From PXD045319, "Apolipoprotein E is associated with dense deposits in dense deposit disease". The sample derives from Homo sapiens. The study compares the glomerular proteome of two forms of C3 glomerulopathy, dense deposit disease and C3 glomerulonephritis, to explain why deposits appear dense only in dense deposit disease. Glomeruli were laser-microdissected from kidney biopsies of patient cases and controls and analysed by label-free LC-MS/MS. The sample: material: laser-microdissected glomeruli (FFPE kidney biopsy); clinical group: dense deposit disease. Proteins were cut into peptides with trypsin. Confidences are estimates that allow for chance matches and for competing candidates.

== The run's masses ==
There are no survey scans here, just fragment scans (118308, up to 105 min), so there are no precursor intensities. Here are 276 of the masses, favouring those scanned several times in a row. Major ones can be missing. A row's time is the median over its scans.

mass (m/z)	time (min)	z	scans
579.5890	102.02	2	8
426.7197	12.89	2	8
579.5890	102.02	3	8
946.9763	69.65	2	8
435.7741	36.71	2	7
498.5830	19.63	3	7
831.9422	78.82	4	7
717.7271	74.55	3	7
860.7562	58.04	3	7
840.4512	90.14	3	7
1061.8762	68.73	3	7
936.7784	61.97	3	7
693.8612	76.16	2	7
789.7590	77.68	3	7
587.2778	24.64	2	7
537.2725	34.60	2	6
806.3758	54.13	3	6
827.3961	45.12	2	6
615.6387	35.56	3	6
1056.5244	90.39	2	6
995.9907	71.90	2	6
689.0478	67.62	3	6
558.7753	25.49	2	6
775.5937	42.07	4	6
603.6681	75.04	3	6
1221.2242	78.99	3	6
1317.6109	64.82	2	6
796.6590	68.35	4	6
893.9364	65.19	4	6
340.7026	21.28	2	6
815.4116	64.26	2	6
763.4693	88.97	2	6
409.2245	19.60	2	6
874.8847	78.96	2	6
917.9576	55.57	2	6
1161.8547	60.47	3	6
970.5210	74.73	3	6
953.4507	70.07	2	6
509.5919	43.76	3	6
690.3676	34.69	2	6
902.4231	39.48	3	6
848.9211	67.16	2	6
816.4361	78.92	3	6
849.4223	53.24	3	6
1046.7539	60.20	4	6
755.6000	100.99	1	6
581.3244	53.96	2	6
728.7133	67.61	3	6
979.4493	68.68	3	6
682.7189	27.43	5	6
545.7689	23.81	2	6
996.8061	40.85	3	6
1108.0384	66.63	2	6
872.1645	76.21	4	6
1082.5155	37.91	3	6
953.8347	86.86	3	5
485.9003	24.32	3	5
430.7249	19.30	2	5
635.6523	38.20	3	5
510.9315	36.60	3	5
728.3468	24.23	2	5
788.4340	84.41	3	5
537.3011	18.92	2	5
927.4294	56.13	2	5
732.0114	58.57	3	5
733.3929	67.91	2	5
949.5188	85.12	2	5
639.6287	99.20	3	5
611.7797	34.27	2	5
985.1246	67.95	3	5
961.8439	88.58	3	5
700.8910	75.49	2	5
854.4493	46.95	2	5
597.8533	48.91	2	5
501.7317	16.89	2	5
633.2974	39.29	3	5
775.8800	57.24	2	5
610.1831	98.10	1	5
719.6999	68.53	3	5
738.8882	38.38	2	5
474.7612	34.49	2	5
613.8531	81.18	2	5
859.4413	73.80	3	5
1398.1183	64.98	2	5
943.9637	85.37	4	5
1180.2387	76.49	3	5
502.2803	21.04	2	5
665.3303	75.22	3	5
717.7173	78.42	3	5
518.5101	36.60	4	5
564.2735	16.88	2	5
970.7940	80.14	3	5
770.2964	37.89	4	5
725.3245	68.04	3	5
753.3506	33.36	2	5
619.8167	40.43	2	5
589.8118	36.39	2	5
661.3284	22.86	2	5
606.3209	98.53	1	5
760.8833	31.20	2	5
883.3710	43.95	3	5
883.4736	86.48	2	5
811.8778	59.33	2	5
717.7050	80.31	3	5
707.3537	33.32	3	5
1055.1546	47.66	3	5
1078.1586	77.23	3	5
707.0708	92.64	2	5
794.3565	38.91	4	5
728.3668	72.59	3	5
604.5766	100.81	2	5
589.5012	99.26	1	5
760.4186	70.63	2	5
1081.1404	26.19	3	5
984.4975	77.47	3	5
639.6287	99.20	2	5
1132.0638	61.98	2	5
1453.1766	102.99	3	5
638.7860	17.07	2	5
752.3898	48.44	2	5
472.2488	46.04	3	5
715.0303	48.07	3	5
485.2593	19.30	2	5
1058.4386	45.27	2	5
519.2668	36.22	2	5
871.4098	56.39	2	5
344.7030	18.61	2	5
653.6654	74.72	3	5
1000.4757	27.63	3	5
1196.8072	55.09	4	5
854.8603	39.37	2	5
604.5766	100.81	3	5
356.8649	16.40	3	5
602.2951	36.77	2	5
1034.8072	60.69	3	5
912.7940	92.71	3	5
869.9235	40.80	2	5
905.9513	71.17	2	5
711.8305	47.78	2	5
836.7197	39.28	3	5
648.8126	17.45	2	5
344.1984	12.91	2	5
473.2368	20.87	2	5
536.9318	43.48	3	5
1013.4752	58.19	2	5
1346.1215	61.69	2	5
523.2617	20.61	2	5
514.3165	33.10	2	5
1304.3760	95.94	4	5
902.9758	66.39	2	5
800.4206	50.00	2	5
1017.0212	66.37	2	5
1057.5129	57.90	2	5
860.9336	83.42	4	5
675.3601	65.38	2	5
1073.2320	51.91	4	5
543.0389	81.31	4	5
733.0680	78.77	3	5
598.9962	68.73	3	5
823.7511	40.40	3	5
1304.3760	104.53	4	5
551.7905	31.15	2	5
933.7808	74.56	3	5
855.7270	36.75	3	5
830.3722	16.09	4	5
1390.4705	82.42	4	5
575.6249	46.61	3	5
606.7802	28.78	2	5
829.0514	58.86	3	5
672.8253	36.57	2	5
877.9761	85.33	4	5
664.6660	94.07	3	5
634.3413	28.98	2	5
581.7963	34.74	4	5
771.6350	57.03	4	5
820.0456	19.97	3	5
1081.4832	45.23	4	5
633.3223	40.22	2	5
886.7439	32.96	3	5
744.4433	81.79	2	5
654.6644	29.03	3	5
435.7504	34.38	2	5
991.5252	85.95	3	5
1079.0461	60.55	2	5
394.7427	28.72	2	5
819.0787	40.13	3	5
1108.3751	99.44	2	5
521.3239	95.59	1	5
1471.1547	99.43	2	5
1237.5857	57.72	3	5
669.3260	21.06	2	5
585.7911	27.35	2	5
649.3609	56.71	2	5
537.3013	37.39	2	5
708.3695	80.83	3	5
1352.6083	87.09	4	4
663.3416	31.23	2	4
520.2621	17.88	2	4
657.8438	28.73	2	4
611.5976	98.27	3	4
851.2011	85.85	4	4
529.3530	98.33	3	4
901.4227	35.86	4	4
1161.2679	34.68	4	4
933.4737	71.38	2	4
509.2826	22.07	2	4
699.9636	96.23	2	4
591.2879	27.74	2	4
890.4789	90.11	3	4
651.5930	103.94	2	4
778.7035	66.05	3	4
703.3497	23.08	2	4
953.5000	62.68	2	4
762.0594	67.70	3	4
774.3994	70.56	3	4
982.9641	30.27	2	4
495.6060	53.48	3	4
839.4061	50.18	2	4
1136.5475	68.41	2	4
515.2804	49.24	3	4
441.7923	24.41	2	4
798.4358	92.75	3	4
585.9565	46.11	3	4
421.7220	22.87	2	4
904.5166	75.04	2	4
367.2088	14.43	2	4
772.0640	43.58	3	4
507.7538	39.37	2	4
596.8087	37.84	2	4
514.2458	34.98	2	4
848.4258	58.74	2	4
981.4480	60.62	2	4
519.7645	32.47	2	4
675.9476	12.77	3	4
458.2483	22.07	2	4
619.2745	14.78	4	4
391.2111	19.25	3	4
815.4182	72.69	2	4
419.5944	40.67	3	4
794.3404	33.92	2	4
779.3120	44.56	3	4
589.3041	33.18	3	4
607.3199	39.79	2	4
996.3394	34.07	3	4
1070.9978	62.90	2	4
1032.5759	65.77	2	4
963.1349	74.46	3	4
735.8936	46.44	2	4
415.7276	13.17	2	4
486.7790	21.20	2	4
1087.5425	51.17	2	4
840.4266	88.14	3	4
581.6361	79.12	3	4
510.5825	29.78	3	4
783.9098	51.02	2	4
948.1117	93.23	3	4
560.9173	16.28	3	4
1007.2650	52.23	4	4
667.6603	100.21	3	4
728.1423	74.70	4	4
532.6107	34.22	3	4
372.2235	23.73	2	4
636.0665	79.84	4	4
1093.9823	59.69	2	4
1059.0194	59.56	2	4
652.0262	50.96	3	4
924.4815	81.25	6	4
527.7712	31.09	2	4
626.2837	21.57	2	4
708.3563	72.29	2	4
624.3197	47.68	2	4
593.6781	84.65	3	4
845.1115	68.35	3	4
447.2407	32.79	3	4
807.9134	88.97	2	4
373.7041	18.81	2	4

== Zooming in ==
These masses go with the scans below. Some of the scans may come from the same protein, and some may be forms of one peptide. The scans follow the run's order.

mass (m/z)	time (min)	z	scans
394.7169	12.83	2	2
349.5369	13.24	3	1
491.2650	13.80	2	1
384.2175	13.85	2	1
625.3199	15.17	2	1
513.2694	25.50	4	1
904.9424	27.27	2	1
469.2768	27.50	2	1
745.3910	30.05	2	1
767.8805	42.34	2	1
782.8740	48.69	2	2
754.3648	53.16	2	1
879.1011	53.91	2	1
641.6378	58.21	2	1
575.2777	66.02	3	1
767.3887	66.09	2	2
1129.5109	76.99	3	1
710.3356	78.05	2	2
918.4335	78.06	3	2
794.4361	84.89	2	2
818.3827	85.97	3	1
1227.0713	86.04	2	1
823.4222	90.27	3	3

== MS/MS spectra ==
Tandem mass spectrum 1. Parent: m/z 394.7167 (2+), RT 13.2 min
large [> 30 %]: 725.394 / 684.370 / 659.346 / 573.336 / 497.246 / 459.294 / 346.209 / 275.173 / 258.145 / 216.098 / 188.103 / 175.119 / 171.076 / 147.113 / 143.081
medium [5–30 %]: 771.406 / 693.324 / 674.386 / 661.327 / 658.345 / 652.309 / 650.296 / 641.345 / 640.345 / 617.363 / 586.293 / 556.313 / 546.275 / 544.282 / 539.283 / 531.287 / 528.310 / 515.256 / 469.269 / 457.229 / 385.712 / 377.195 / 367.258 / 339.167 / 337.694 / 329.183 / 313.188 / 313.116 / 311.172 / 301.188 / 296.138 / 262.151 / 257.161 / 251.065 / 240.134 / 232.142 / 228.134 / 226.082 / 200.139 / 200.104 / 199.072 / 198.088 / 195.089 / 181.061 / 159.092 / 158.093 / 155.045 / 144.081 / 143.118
Best hit: NTNIAQK
Estimated probability: 99%
Next best: none found
Annotation: y1 +K = 147.11, y2 +Q = 275.17, y3 +A = 346.21, y4 +I = 459.29, y5 +N = 573.34, y6 +T = 674.39, y6++ = 337.69, b2 +NT = 216.10, y2-H2O = 257.16, y2-NH3 = 258.15, y3-NH3 = 329.18, y5-NH3 = 556.31, b2-H2O = 198.09, b2-NH3 = 199.07, b3-NH3 = 313.12, a2 = 188.10, prec-H2O++ = 385.71, internal AQ = 200.10, internal NI-CO = 200.14, internal NI = 228.13, internal IAQ = 313.19

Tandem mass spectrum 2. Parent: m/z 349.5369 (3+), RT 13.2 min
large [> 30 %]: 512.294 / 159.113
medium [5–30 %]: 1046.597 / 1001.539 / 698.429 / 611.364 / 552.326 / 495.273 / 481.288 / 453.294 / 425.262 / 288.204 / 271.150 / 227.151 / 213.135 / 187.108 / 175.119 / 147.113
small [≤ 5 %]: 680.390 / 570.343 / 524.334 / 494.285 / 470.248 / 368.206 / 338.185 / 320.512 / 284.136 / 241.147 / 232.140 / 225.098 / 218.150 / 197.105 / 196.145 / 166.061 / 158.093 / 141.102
Best hit: RSHLAGHLR
Estimated probability: 90%
Next best: none found
Annotation: y1 +R = 175.12, y2 +L = 288.20, y3 +H = 425.26, y3++ = 213.14, b4 = 494.29, y1-NH3 = 158.09, prec = 1046.60

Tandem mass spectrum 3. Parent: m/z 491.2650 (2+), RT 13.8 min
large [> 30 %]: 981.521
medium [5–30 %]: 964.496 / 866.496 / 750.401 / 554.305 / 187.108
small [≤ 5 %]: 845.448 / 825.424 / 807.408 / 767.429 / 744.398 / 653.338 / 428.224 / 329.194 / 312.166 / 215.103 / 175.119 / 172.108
Best hit: DVGRPQPGR
Estimated probability: 99%
Next best: none found
Annotation: y1 +R = 175.12, y3 +PG = 329.19, y5 +PQ = 554.31, y7 +GR = 767.43, y8 +V = 866.50, b2 +DV = 215.10, b4 +GR = 428.22, b6 +PQ = 653.34, b8 +PG = 807.41, y3-NH3 = 312.17, a2 = 187.11, prec = 981.52

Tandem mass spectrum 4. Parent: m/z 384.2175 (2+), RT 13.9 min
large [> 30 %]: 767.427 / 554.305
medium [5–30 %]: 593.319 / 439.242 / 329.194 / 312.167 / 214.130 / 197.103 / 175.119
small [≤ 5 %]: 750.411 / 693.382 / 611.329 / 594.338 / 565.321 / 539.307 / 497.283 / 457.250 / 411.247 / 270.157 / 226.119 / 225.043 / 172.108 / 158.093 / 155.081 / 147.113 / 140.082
Compared with scan 3, the neutral mass is about 214.10 Da lighter. The peaks in common include scan 3's y1, y3 and y5. Shifted by that mass: scan 3's b4 to 214.13 (b2 here), b6 to 439.24 (b4 here), b8 to 593.32 (b6 here).
Best hit: GRPQPGR
Estimated probability: 98%
Next best: none found
Annotation: y1 +R = 175.12, y3 +PG = 329.19, y4 +Q = 457.25, y5 +P = 554.31, b2 +GR = 214.13, b4 +PQ = 439.24, b6 +PG = 593.32, y1-NH3 = 158.09, y3-NH3 = 312.17, y6-NH3 = 693.38, b2-NH3 = 197.10, a4 = 411.25, a6 = 565.32, prec = 767.43, internal PG = 155.08, internal PQ = 226.12

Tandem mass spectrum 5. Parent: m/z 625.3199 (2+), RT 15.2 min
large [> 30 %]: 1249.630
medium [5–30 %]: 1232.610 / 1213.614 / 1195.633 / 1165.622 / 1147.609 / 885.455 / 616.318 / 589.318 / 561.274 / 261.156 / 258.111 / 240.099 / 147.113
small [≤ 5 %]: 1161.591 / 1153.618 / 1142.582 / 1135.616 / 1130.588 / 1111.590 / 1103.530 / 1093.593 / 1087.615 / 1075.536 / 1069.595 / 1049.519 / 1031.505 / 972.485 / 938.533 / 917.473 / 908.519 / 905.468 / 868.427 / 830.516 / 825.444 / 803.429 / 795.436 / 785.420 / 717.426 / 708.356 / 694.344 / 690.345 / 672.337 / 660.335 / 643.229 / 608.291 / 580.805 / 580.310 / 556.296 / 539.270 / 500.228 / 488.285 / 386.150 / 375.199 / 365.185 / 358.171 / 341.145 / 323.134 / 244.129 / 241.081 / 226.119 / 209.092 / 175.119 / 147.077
Best hit: RRQDSLESMK
Estimated probability: 90%
Next best: none found
Annotation: y1 +K = 147.11, y3 +SM = 365.19, y6 +SLE = 694.34, b4 = 556.30, b7 +SLE = 885.46, b8 +S = 972.49, b9 +M = 1103.53, b4-NH3 = 539.27, b7-NH3 = 868.43, a9 = 1075.54, prec-H2O++ = 616.32, prec = 1249.63

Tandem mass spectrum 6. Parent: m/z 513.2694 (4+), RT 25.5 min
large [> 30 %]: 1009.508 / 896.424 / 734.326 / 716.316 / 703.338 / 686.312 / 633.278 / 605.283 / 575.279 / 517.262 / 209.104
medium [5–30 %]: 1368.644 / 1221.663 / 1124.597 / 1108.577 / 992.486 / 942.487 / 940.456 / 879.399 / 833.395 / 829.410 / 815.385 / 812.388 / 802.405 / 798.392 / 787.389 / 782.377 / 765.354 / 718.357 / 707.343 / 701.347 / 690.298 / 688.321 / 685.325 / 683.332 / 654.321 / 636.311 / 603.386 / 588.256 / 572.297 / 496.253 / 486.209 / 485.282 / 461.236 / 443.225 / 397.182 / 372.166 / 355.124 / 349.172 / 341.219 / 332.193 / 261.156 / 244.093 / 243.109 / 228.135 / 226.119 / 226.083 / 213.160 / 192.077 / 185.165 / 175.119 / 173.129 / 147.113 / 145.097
Best hit: LKQESDQLVLNQHPASDK
Estimated probability: 99%
Next best: none found
Annotation: y1 +K = 147.11, y3 +SD = 349.17, y5 +PA = 517.26, y6 +H = 654.32, y7 +Q = 782.38, y8 +N = 896.42, y9 +L = 1009.51, y10 +V = 1108.58, y11 +L = 1221.66, b6 = 701.35, b7 +Q = 829.41, b8 +L = 942.49, y6-H2O = 636.31, y7-NH3 = 765.35, y8-NH3 = 879.40, y9-NH3 = 992.49, y9-H2O++ = 496.25, b6-H2O = 683.33, internal QLV = 341.22
Likely also present: AHYGGFTVQNEANK [z=3] - b2 = 209.10, y2 = 261.16, y3 = 332.19, b3 = 372.17, y4 = 461.24, b5 = 486.21, y5 = 575.28, b6 = 633.28, y6 = 703.34, b7 = 734.33, y7 = 802.41, b8 = 833.40

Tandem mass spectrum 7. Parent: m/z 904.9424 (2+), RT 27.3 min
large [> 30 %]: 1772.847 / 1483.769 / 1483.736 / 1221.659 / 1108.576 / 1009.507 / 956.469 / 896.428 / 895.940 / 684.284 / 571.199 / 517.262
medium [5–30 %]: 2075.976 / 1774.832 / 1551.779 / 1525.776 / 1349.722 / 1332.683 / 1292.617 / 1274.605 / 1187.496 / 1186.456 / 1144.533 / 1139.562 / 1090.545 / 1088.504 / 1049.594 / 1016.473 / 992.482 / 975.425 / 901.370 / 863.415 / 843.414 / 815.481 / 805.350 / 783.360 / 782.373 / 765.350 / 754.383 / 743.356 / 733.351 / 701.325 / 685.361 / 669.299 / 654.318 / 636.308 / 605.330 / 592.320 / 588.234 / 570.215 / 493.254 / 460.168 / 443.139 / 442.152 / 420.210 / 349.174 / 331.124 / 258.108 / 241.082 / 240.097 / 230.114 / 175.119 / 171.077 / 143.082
Relative to scan 6, the neutral mass is about 241.18 Da lighter. Shared peaks include scan 6's y3, y5, y6, y7, y8, y9, y10 and y11. Shifted by that mass: that scan's b6 to 460.17 (b4 here), b7 to 588.23 (b5 here).
Best hit: QESDQLVLNQHPASDK
Estimated probability: 99%
Next best: none found
Annotation: y3 +SDK = 349.17, y4 +A = 420.21, y5 +P = 517.26, y6 +H = 654.32, y7 +Q = 782.37, y8 +N = 896.43, y9 +L = 1009.51, y10 +V = 1108.58, y11 +L = 1221.66, y12 +Q = 1349.72, y14 +SD = 1551.78, b2 +QE = 258.11, b4 +SD = 460.17, b5 +Q = 588.23, b11 = 1292.62, y6-H2O = 636.31, y7-NH3 = 765.35, y9-NH3 = 992.48, y12-NH3 = 1332.68, b2-H2O = 240.10, b2-NH3 = 241.08, b4-H2O = 442.15, b4-NH3 = 443.14, b5-H2O = 570.22, b5-NH3 = 571.20, b6-NH3 = 684.28, b7-NH3 = 783.36, b11-H2O = 1274.61, a2 = 230.11, prec-H2O++ = 895.94, internal SDQ = 331.12, internal LNQH = 493.25

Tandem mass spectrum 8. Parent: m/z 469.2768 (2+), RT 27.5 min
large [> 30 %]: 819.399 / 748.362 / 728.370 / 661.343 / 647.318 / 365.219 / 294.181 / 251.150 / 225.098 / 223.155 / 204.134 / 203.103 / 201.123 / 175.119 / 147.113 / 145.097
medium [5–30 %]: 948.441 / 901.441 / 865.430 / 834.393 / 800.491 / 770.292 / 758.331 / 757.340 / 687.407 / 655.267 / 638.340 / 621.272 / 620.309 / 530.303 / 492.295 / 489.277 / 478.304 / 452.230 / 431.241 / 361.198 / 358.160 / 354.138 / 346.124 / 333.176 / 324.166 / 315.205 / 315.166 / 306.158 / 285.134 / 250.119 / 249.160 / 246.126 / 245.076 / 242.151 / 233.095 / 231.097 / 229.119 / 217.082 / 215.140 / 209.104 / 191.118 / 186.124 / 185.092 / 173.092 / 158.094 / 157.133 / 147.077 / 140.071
Best hit: HLQLIEGK
Estimated probability: 99%
Next best: none found
Annotation: y1 +K = 147.11, y2 +G = 204.13, y3 +E = 333.18, y6 +QLI = 687.41, y7 +L = 800.49, b2 +HL = 251.15, b4 +QL = 492.30, y2-H2O = 186.12, y3-H2O = 315.17, b3-H2O = 361.20, a2 = 223.16

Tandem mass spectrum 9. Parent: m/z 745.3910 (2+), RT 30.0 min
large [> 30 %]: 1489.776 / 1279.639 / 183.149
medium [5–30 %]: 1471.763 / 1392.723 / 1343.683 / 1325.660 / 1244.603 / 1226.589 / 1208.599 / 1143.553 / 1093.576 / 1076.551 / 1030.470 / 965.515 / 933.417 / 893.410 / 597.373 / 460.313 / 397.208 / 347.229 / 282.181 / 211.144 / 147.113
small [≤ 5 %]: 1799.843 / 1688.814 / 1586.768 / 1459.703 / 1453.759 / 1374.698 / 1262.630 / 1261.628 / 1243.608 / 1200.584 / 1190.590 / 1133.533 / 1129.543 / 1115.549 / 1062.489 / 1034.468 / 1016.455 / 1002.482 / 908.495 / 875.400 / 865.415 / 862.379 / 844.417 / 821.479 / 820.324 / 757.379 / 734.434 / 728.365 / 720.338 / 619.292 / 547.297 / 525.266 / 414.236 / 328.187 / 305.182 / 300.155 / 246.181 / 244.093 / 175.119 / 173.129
Best hit: PLADQGSSHHITVK
Estimated probability: 99%
Next best: none found
Annotation: y1 +K = 147.11, y2 +V = 246.18, y3 +T = 347.23, y4 +I = 460.31, y5 +H = 597.37, y6 +H = 734.43, y8 +SS = 908.50, y9 +G = 965.52, y10 +Q = 1093.58, y10++ = 547.30, y11 +D = 1208.60, y12 +A = 1279.64, y13 +L = 1392.72, b2 +PL = 211.14, b3 +A = 282.18, b4 +D = 397.21, b5 +Q = 525.27, b9 = 893.41, b10 +H = 1030.47, b11 +I = 1143.55, b12 +T = 1244.60, y10-NH3 = 1076.55, y11-H2O = 1190.59, y12-H2O = 1261.63, b9-H2O = 875.40, b12-H2O = 1226.59, b13-H2O = 1325.66, a2 = 183.15, a9 = 865.42, a10 = 1002.48, prec = 1489.78, internal DQ = 244.09, internal LAD = 300.16, y12-H2O 13C = 1262.63

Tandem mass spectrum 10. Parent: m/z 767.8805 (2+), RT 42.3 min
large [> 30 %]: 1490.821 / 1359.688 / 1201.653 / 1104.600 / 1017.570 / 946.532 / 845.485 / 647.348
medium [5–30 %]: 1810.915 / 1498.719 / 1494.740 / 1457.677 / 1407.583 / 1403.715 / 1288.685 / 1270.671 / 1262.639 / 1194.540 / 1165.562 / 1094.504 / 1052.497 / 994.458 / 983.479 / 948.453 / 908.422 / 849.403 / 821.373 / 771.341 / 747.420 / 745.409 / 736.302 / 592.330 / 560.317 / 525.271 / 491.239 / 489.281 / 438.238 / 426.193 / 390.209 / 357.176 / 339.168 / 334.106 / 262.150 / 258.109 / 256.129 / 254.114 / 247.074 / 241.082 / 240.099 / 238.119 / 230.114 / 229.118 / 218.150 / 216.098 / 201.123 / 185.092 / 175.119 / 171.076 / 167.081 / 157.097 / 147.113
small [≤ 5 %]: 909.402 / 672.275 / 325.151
Best hit: MDSPSATVVSAVQSR
Estimated probability: 99%
Next best: none found
Annotation: y1 +R = 175.12, y2 +S = 262.15, y3 +Q = 390.21, y4 +V = 489.28, y5 +A = 560.32, y6 +S = 647.35, y8 +VV = 845.49, y9 +T = 946.53, y10 +A = 1017.57, y11 +S = 1104.60, y12 +P = 1201.65, y13 +S = 1288.69, y14 +D = 1403.72, b2 +MD = 247.07, b3 +S = 334.11, y12-H2O++ = 592.33, y13-H2O = 1270.67, b8-H2O = 771.34, internal SP-CO = 157.10, internal SP-H2O = 167.08, internal SP = 185.09, internal TV = 201.12, internal QS = 216.10, internal PSA-H2O = 238.12, internal PSA = 256.13, internal PSAT = 357.18

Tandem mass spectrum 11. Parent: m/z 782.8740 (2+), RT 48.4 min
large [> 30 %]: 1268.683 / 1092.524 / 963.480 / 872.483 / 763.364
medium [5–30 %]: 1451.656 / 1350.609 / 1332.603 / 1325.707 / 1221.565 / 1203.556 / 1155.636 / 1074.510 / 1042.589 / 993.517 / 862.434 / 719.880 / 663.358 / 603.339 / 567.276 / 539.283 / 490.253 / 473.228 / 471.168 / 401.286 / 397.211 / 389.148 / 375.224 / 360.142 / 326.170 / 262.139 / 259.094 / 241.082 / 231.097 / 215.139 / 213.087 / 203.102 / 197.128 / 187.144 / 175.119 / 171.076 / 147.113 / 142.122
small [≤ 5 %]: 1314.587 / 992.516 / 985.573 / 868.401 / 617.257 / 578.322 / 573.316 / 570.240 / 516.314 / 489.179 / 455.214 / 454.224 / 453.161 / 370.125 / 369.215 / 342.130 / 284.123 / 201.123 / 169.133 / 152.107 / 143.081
Best hit: LTEEETVC[Carbamidomethyl]LDLDK
Estimated probability: 99%
Next best: none found
Annotation: y1 +K = 147.11, y2 +D = 262.14, y3 +L = 375.22, y4 +D = 490.25, y5 +L = 603.34, y6 +C[Carbamidomethyl] = 763.36, y7 +V = 862.43, y8 +T = 963.48, y9 +E = 1092.52, y10 +E = 1221.57, y11 +E = 1350.61, y12 +T = 1451.66, b2 +LT = 215.14, b4 +EE = 473.23, y9-H2O = 1074.51, y10-H2O = 1203.56, y11-H2O = 1332.60, b2-H2O = 197.13, b3-H2O = 326.17, b4-H2O = 455.21, a2 = 187.14, internal TV = 201.12, internal TE-CO = 203.10, internal TE-H2O = 213.09, internal TE = 231.10, internal EE-H2O = 241.08, internal EE = 259.09, internal TEE-H2O = 342.13, internal TEE = 360.14, internal C[Carbamidomethyl]LD = 389.15, internal TEEE = 489.18

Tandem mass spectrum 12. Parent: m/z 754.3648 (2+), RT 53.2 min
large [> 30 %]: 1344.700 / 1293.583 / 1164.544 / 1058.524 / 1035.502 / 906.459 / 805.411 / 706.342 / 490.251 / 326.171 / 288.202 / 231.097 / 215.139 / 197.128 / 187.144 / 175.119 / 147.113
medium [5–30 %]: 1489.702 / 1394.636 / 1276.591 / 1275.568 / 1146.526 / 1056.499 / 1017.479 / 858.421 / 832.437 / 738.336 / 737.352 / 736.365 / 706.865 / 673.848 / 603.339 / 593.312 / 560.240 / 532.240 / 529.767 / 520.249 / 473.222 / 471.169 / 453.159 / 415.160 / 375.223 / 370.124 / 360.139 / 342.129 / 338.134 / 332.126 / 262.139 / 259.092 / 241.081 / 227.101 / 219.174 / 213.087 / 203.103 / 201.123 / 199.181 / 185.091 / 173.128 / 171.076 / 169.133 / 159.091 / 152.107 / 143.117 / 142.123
Against scan 11, this peptide measures about 57.02 Da lighter. Recurring here: that scan's b2, b4, y1, y2, y3, y4 and y5. Shifted by that mass: that scan's y6 to 706.34, y7 to 805.41, y8 to 906.46, y9 to 1035.50, y10 to 1164.54.
Best hit: LTEEETVCLDLDK
Estimated probability: 99%
Next best: none found
Annotation: y1 +K = 147.11, y2 +D = 262.14, y3 +L = 375.22, y4 +D = 490.25, y5 +L = 603.34, y6 +C = 706.34, y7 +V = 805.41, y8 +T = 906.46, y9 +E = 1035.50, y10 +E = 1164.54, y11 +E = 1293.58, y12 +T = 1394.64, b2 +LT = 215.14, b4 +EE = 473.22, y10-H2O = 1146.53, y11-H2O = 1275.57, b2-H2O = 197.13, b3-H2O = 326.17, a2 = 187.14, internal TV-CO = 173.13, internal TV = 201.12, internal TE-CO = 203.10, internal TE-H2O = 213.09, internal TE = 231.10, internal EE-H2O = 241.08, internal EE = 259.09, internal CLD = 332.13, internal TEE-H2O = 342.13, internal TEE = 360.14

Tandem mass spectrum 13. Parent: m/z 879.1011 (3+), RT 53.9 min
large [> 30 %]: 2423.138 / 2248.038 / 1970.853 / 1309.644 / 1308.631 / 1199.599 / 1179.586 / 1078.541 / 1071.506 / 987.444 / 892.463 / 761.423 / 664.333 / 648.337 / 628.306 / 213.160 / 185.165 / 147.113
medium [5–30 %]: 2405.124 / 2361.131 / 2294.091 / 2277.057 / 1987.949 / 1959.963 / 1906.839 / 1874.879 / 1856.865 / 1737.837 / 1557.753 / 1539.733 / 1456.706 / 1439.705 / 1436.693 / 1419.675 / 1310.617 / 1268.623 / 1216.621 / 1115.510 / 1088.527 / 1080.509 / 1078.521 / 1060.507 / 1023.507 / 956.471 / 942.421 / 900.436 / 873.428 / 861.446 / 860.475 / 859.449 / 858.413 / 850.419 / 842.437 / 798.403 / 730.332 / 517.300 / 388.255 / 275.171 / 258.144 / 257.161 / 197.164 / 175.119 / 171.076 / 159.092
Best hit: VIETNRENDKQETWMLMELQK
Estimated probability: 99%
Next best: none found
Annotation: y1 +K = 147.11, y2 +Q = 275.17, y3 +L = 388.26, y4 +E = 517.30, y5 +M = 648.34, y6 +L = 761.42, y7 +M = 892.46, y8 +W = 1078.54, y9 +T = 1179.59, y10 +E = 1308.63, y11 +Q = 1436.69, y18 = 2294.09, y19 +E = 2423.14, y20++ +I = 1268.62, b2 +VI = 213.16, b7 = 842.44, b8 +N = 956.47, b9 +D = 1071.51, b10 +K = 1199.60, b11++ +Q = 664.33, b12 +E = 1456.71, b13 +T = 1557.75, b15 +WM = 1874.88, b16 +L = 1987.95, b18 +ME = 2248.04, b19 +L = 2361.13, y2-H2O = 257.16, y2-NH3 = 258.14, y11-NH3 = 1419.68, y18-NH3 = 2277.06, y19-H2O = 2405.12, b11-H2O = 1309.64, b13-H2O = 1539.73, b15-H2O = 1856.87, b18-H2O++ = 1115.51, a2 = 185.17, a16 = 1959.96, prec-NH3+++ = 873.43, immonium W = 159.09

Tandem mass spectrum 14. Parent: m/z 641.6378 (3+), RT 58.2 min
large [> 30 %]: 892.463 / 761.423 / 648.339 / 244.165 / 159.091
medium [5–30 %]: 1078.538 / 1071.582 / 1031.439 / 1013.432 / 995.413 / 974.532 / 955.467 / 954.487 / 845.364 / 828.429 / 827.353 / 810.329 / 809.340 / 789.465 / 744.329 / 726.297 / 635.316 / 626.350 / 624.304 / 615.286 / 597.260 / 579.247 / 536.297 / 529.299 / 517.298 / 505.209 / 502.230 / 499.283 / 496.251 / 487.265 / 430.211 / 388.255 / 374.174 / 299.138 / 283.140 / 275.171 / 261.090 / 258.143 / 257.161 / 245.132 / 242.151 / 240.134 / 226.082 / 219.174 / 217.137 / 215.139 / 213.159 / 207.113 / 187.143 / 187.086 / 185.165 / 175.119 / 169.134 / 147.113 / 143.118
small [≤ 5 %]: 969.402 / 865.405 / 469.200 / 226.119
Relative to scan 13, this peptide measures about 712.39 Da lighter. The peaks in common include that scan's y1, y2, y3, y4, y5, y6, y7 and y8. Moved by the same mass: that scan's b13 to 845.36 (b7 here).
Best hit: ENDKQETWMLMELQK
Estimated probability: 99%
Next best: none found
Annotation: y1 +K = 147.11, y2 +Q = 275.17, y3 +L = 388.26, y4 +E = 517.30, y5 +M = 648.34, y6 +L = 761.42, y7 +M = 892.46, y8 +W = 1078.54, b7 = 845.36, b8 +W = 1031.44, y2-H2O = 257.16, y2-NH3 = 258.14, y4-H2O = 499.28, b2-H2O = 226.08, b4-H2O = 469.20, b5-H2O = 597.26, b5-H2O++ = 299.14, b7-H2O = 827.35, b8-H2O = 1013.43, internal ML-CO = 217.14, internal LQ = 242.15, internal ML = 245.13, internal ME = 261.09, internal LME = 374.17, internal MELQ = 502.23, immonium W = 159.09

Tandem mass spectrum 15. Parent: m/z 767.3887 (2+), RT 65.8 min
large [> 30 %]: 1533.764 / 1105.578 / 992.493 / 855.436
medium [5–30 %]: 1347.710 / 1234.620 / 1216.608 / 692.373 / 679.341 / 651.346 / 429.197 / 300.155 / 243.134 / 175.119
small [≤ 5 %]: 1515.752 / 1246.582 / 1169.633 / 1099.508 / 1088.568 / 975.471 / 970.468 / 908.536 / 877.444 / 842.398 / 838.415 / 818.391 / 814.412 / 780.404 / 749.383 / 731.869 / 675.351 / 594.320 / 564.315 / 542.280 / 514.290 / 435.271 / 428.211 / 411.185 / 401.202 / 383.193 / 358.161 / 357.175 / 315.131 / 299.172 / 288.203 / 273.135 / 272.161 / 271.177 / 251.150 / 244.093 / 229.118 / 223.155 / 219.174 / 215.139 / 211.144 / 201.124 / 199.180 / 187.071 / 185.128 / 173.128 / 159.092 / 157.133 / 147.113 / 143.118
Best hit: ADLELHYQEFIR
Estimated probability: 99%
Next best: none found
Annotation: y1 +R = 175.12, y2 +I = 288.20, y3 +F = 435.27, y4 +E = 564.32, y5 +Q = 692.37, y6 +Y = 855.44, y7 +H = 992.49, y8 +L = 1105.58, y9 +E = 1234.62, y10 +L = 1347.71, y11++ +D = 731.87, b2 +AD = 187.07, b3 +L = 300.16, b4 +E = 429.20, b5 +L = 542.28, b6 +H = 679.34, b7 +Y = 842.40, b8 +Q = 970.47, b9 +E = 1099.51, b10 +F = 1246.58, y2-NH3 = 271.18, y5-NH3 = 675.35, y6-NH3 = 838.42, y7-NH3 = 975.47, y9-H2O = 1216.61, b4-H2O = 411.19, a3 = 272.16, a4 = 401.20, a5 = 514.29, a6 = 651.35, a7 = 814.41, prec = 1533.76, internal DL-CO = 201.12, internal LE-CO = 215.14, internal LH-CO = 223.16, internal DL = 229.12, internal LE = 243.13, internal LH = 251.15, internal DLE = 358.16

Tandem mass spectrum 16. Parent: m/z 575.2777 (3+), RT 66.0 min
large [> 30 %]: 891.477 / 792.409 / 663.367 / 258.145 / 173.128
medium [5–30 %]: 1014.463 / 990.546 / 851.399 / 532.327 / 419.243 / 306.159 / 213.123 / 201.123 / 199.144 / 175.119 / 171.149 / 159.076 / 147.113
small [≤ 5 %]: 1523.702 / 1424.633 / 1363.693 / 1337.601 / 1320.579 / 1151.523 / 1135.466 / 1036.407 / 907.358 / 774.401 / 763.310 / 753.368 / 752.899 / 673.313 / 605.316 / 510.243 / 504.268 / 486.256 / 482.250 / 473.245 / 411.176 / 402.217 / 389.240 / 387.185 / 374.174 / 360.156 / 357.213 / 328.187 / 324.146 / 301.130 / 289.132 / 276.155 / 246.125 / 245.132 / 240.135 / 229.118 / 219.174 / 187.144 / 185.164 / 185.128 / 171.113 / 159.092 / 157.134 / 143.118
Best hit: SLVSWHYCMIDIEK
Estimated probability: 99%
Next best: none found
Annotation: y1 +K = 147.11, y2 +E = 276.16, y3 +I = 389.24, y4 +D = 504.27, y7 +CMI = 851.40, y8 +Y = 1014.46, y9 +H = 1151.52, y10 +W = 1337.60, y11 +S = 1424.63, y12 +V = 1523.70, b2 +SL = 201.12, y2-H2O = 258.15, y4-H2O = 486.26, y10-NH3 = 1320.58, a2 = 173.13, internal MID = 360.16, internal SWH = 411.18, internal MIDI = 473.25, internal VSWH = 510.24, immonium W = 159.09

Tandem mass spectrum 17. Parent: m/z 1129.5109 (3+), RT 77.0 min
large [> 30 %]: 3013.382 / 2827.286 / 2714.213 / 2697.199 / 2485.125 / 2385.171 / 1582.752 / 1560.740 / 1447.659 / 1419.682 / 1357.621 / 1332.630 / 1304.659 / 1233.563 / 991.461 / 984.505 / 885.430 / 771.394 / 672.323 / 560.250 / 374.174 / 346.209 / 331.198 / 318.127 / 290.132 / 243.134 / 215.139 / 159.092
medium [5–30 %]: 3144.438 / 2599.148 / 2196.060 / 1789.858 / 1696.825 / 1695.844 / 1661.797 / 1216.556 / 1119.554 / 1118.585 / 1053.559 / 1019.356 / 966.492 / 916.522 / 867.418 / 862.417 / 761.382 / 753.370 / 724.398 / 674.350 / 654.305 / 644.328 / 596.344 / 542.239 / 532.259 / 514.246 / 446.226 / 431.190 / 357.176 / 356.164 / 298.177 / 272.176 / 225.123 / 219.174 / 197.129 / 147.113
Best hit: EIMWINDC[Carbamidomethyl]EEEELLYDWSDKNTNIAQK
Estimated probability: 99%
Next best: none found
Annotation: y1 +K = 147.11, y3 +AQ = 346.21, y8 = 916.52, y10 +SD = 1118.59, y11 +W = 1304.66, y12 +D = 1419.68, y13 +Y = 1582.75, y14 +L = 1695.84, y18 = 2196.06, y20 +C[Carbamidomethyl]E = 2485.13, y22 +ND = 2714.21, y22++ = 1357.62, y23 +I = 2827.29, y24 +W = 3013.38, y25 +M = 3144.44, b2 +EI = 243.13, b3 +M = 374.17, b4 +W = 560.25, b20 = 2599.15, y7-NH3 = 771.39, y11-NH3++ = 644.33, y22-NH3 = 2697.20, b2-H2O = 225.12, b3-H2O = 356.16, b4-H2O = 542.24, a2 = 215.14, a4 = 532.26, internal MW-CO = 290.13, internal MW = 318.13, immonium W = 159.09

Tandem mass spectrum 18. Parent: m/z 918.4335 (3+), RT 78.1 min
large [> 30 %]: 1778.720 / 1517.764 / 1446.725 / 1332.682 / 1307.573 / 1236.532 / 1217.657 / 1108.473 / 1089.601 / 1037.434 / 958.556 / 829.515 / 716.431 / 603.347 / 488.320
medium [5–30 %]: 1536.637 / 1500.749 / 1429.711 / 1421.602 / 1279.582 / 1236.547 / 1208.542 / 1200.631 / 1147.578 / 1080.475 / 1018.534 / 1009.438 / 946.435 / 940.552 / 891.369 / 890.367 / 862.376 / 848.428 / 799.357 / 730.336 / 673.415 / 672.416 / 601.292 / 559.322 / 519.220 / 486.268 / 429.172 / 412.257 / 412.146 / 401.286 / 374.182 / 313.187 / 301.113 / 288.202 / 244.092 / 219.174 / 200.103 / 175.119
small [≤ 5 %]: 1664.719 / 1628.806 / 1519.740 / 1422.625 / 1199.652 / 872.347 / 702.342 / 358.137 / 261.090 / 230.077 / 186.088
Best hit: SRELDEC[Carbamidomethyl]FAQANDQMEILDSLIR
Estimated probability: 99%
Next best: none found
Annotation: y1 +R = 175.12, y2 +I = 288.20, y3 +L = 401.29, y4 +S = 488.32, y5 +D = 603.35, y6 +L = 716.43, y7 +I = 829.52, y8 +E = 958.56, y9 +M = 1089.60, y10 +Q = 1217.66, y11 +D = 1332.68, y12 +N = 1446.73, y13 +A = 1517.76, b4 = 486.27, b5 +D = 601.29, b6 +E = 730.34, b7 +C[Carbamidomethyl] = 890.37, b8 +F = 1037.43, b8++ = 519.22, b9 +A = 1108.47, b10 +Q = 1236.53, b11 +A = 1307.57, b12 +N = 1421.60, b13 +D = 1536.64, y8-H2O = 940.55, y10-H2O = 1199.65, y10-NH3 = 1200.63, y12-NH3 = 1429.71, y13-NH3 = 1500.75, y14-NH3 = 1628.81, b15-NH3 = 1778.72, a6 = 702.34, a7 = 862.38, a8 = 1009.44, a9 = 1080.48, a10 = 1208.54, a11 = 1279.58, internal AN = 186.09, internal AQ = 200.10, internal ND = 230.08, internal DQ = 244.09, internal ME = 261.09, internal AND = 301.11, internal NDQ = 358.14, internal QAND = 429.17

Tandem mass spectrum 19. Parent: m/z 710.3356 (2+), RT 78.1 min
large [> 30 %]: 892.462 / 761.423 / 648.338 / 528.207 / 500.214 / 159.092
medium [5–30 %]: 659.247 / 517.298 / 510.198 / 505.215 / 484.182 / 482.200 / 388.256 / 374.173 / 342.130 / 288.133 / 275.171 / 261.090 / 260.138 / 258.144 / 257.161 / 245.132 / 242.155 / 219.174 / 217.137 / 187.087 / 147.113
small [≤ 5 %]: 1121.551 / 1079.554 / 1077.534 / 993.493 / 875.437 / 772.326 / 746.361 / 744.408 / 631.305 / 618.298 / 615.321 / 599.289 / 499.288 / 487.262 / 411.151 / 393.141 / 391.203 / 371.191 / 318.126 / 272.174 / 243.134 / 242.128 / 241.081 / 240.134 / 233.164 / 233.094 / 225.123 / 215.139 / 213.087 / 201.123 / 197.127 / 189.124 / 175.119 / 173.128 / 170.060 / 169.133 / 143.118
Against scan 14, this peptide measures about 503.23 Da lighter. Recurring here: scan 14's y1, y2, y3, y4, y5, y6 and y7. Moved by the same mass: scan 14's b7 to 342.13 (b3 here), b8 to 528.21 (b4 here).
Best hit: [Gln->pyro-Glu]-QETWMLMELQK
Estimated probability: 99%
Next best: none found
Annotation: y1 +K = 147.11, y2 +Q = 275.17, y3 +L = 388.26, y4 +E = 517.30, y5 +M = 648.34, y6 +L = 761.42, y7 +M = 892.46, b2 +[Gln->pyro-Glu]-QE = 241.08, b3 +T = 342.13, b4 +W = 528.21, b5 +M = 659.25, b6 +L = 772.33, y2-H2O = 257.16, y2-NH3 = 258.14, y4-H2O = 499.29, y7-NH3 = 875.44, b4-H2O = 510.20, a2 = 213.09, a4 = 500.21, internal EL-CO = 215.14, internal ML-CO = 217.14, internal EL-H2O = 225.12, internal ME-CO = 233.09, internal EL = 243.13, internal ML = 245.13, internal TW-CO = 260.14, internal ME = 261.09, internal TW = 288.13, internal WM = 318.13, internal ELQ = 371.19, internal LME = 374.17, internal LMEL = 487.26, internal MLME = 505.22, immonium W = 159.09

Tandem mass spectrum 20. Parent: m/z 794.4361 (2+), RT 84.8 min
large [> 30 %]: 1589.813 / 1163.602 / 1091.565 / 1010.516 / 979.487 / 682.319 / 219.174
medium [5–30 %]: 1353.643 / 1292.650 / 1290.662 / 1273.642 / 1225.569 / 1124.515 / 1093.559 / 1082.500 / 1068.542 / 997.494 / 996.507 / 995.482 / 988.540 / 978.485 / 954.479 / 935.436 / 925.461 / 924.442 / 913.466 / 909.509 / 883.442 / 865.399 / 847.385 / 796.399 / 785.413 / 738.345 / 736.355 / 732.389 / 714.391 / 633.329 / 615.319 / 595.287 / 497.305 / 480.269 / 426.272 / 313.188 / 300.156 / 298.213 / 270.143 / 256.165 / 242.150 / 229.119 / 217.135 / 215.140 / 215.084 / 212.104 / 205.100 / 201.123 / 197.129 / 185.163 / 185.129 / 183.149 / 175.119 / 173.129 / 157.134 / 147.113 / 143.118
Best hit: ALLQAILQ[Deamidated]TEDMLK
Estimated probability: 99%
Next best: none found
Annotation: y1 +K = 147.11, y6 = 736.36, y7 +Q[Deamidated] = 865.40, y8 +L = 978.49, y9 +I = 1091.57, y11 +QA = 1290.66, b2 +AL = 185.13, b3 +L = 298.21, b4 +Q = 426.27, b5 +A = 497.31, y7-H2O = 847.39, y11-NH3 = 1273.64, a2 = 157.13, internal LQA = 313.19

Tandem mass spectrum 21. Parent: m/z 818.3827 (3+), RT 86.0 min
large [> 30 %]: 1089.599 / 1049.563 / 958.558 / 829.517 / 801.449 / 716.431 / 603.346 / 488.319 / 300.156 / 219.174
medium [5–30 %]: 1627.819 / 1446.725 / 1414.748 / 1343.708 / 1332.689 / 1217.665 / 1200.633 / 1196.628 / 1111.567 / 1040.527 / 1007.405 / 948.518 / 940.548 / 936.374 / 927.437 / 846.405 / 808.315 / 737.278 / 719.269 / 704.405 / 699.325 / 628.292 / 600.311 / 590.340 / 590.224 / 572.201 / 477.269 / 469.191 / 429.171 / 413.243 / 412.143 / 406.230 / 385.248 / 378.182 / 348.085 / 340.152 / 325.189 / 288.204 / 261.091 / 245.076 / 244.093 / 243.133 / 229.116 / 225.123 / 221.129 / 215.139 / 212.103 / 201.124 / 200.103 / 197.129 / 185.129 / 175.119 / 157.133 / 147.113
Relative to scan 18, this peptide measures about 300.15 Da lighter. Shared peaks include scan 18's y5, y6, y7, y8, y9, y10, y11 and y12. Moved by the same mass: that scan's b7 to 590.22 (b5 here), b8 to 737.28 (b6 here), b9 to 808.32 (b7 here), b10 to 936.37 (b8 here), b11 to 1007.41 (b9 here).
Best hit: ELDECFAQANDQMEILDSLIR
Estimated probability: 99%
Next best: none found
Annotation: y1 +R = 175.12, y2 +I = 288.20, y4 +SL = 488.32, y5 +D = 603.35, y6 +L = 716.43, y7 +I = 829.52, y8 +E = 958.56, y9 +M = 1089.60, y10 +Q = 1217.67, y11 +D = 1332.69, y12 +N = 1446.73, b2 +EL = 243.13, b5 +DEC = 590.22, b6 +F = 737.28, b7 +A = 808.32, b8 +Q = 936.37, b9 +A = 1007.41, y8-H2O = 940.55, y10-NH3 = 1200.63, y14-H2O = 1627.82, b2-H2O = 225.12, b3-H2O = 340.15, b4-H2O = 469.19, b5-H2O = 572.20, b6-H2O = 719.27, a2 = 215.14, internal AQ = 200.10, internal SL = 201.12, internal LD = 229.12, internal DQ = 244.09, internal DE = 245.08, internal ME = 261.09, internal DEC = 348.09, internal QAND = 429.17

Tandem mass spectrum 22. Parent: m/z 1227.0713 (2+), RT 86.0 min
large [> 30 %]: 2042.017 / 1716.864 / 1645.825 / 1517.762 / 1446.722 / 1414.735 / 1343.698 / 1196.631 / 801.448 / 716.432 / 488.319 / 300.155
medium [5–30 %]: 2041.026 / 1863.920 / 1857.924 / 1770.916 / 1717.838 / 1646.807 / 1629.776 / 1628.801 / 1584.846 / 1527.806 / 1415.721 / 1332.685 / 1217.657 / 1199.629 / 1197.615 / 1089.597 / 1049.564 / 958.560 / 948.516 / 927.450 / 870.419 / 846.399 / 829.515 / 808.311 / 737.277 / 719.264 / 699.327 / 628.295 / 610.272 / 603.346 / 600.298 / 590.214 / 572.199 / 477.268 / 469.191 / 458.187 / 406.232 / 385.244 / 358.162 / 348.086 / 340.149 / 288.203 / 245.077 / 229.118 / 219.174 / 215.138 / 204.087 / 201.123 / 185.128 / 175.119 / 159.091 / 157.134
The same neutral mass as scan 21, in a different charge state and at about the same time. The peaks in common include scan 21's y5, y6, y7, y8, y9, y10, y11 and y12.
Best hit: ELDECFAQANDQMEILDSLIR
Estimated probability: 99%
Next best: none found
Annotation: y1 +R = 175.12, y2 +I = 288.20, y4 +SL = 488.32, y5 +D = 603.35, y6 +L = 716.43, y7 +I = 829.52, y8 +E = 958.56, y9 +M = 1089.60, y10 +Q = 1217.66, y11 +D = 1332.69, y12 +N = 1446.72, y13 +A = 1517.76, y14 +Q = 1645.83, y15 +A = 1716.86, y16 +F = 1863.92, b3 +ELD = 358.16, b5 +EC = 590.21, b6 +F = 737.28, y14-NH3 = 1628.80, b3-H2O = 340.15, b4-H2O = 469.19, b5-H2O = 572.20, a2 = 215.14, internal SL = 201.12, internal LD = 229.12, internal DE = 245.08, internal DEC = 348.09

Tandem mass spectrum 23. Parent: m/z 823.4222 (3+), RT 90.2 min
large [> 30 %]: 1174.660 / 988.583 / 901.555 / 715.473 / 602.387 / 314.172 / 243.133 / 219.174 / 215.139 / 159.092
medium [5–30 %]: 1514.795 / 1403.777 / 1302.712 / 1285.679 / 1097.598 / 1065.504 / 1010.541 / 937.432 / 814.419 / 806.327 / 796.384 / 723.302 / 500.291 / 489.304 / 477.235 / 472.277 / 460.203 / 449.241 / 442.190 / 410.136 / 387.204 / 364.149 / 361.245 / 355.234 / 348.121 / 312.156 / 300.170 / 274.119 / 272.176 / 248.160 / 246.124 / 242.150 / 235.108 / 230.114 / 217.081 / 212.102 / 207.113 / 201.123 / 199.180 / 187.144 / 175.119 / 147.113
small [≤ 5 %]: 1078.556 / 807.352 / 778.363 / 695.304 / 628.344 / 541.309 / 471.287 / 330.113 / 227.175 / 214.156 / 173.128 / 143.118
Best hit: IEAYMDTLQTQWSWILQITK
Estimated probability: 99%
Next best: none found
Annotation: y1 +K = 147.11, y2 +T = 248.16, y3 +I = 361.25, y4 +Q = 489.30, y5 +L = 602.39, y6 +I = 715.47, y7 +W = 901.56, y8 +S = 988.58, y9 +W = 1174.66, y10 +Q = 1302.71, y11 +T = 1403.78, b2 +IE = 243.13, b3 +A = 314.17, b4 +Y = 477.24, b6 +MD = 723.30, b8 +TL = 937.43, b9 +Q = 1065.50, y4-H2O = 471.29, y4-NH3 = 472.28, y10-NH3 = 1285.68, y12-NH3 = 1514.80, a2 = 215.14, a4 = 449.24, a6 = 695.30, internal IL-CO = 199.18, internal AY-CO = 207.11, internal QT-H2O = 212.10, internal LQ-CO = 214.16, internal DT = 217.08, internal IL = 227.18, internal QT = 230.11, internal AY = 235.11, internal LQ = 242.15, internal WS-CO = 246.12, internal WI-CO = 272.18, internal WS = 274.12, internal WI = 300.17, internal MDT-H2O = 330.11, internal MDT = 348.12, internal ILQ = 355.23, internal EAY = 364.15, internal SWI = 387.20, internal YMD = 410.14, immonium W = 159.09

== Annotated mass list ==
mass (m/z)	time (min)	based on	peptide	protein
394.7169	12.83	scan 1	NTNIAQK	DSP
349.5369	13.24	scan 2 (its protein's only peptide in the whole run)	RSHLAGHLR	ZKSCAN5 (rests on one peptide)
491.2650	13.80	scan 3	DVGRPQPGR	TAGLN2
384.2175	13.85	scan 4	GRPQPGR	TAGLN2
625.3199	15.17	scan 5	RRQDSLESMK	DSP
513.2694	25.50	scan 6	LKQESDQLVLNQHPASDK	DSP
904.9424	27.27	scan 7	QESDQLVLNQHPASDK	DSP
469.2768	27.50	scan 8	HLQLIEGK	EPB41L2
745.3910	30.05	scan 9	PLADQGSSHHITVK	DSP
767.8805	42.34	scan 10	MDSPSATVVSAVQSR	KRT80 (or a close relative), a contaminant
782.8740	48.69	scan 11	LTEEETVC[Carbamidomethyl]LDLDK	DSP
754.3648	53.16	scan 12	LTEEETVCLDLDK	DSP
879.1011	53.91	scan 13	VIETNRENDKQETWMLMELQK	DSP
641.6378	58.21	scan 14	ENDKQETWMLMELQK	DSP
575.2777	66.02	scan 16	SLVSWHYCMIDIEK	DSP
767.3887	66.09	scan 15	ADLELHYQEFIR	DSP
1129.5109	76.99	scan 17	EIMWINDC[Carbamidomethyl]EEEELLYDWSDKNTNIAQK	DSP
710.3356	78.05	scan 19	[Gln->pyro-Glu]-QETWMLMELQK	DSP
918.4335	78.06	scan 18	SRELDEC[Carbamidomethyl]FAQANDQMEILDSLIR	DSP
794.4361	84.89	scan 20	ALLQAILQ[Deamidated]TEDMLK	DSP
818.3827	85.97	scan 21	ELDECFAQANDQMEILDSLIR	DSP
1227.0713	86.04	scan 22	ELDECFAQANDQMEILDSLIR	DSP
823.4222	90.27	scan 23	IEAYMDTLQTQWSWILQITK	DSP

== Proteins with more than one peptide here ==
- Scans 1, 5, 6, 7, 9, 11, 12, 13, 14, 15, 16, 17, 18, 19, 20, 21, 22 and 23: 16 peptides of Desmoplakin (DSP, P15924). These scans cover residues 104-126, 282-308, 329-366, 546-559, 581-592, 654-674, 692-705, 772-785, 791-803 and 907-916 of its 2871 residues.
- Scans 3 and 4: 2 peptides of Transgelin-2 (TAGLN2, P37802). These scans cover residues 41-49 of its 199 residues.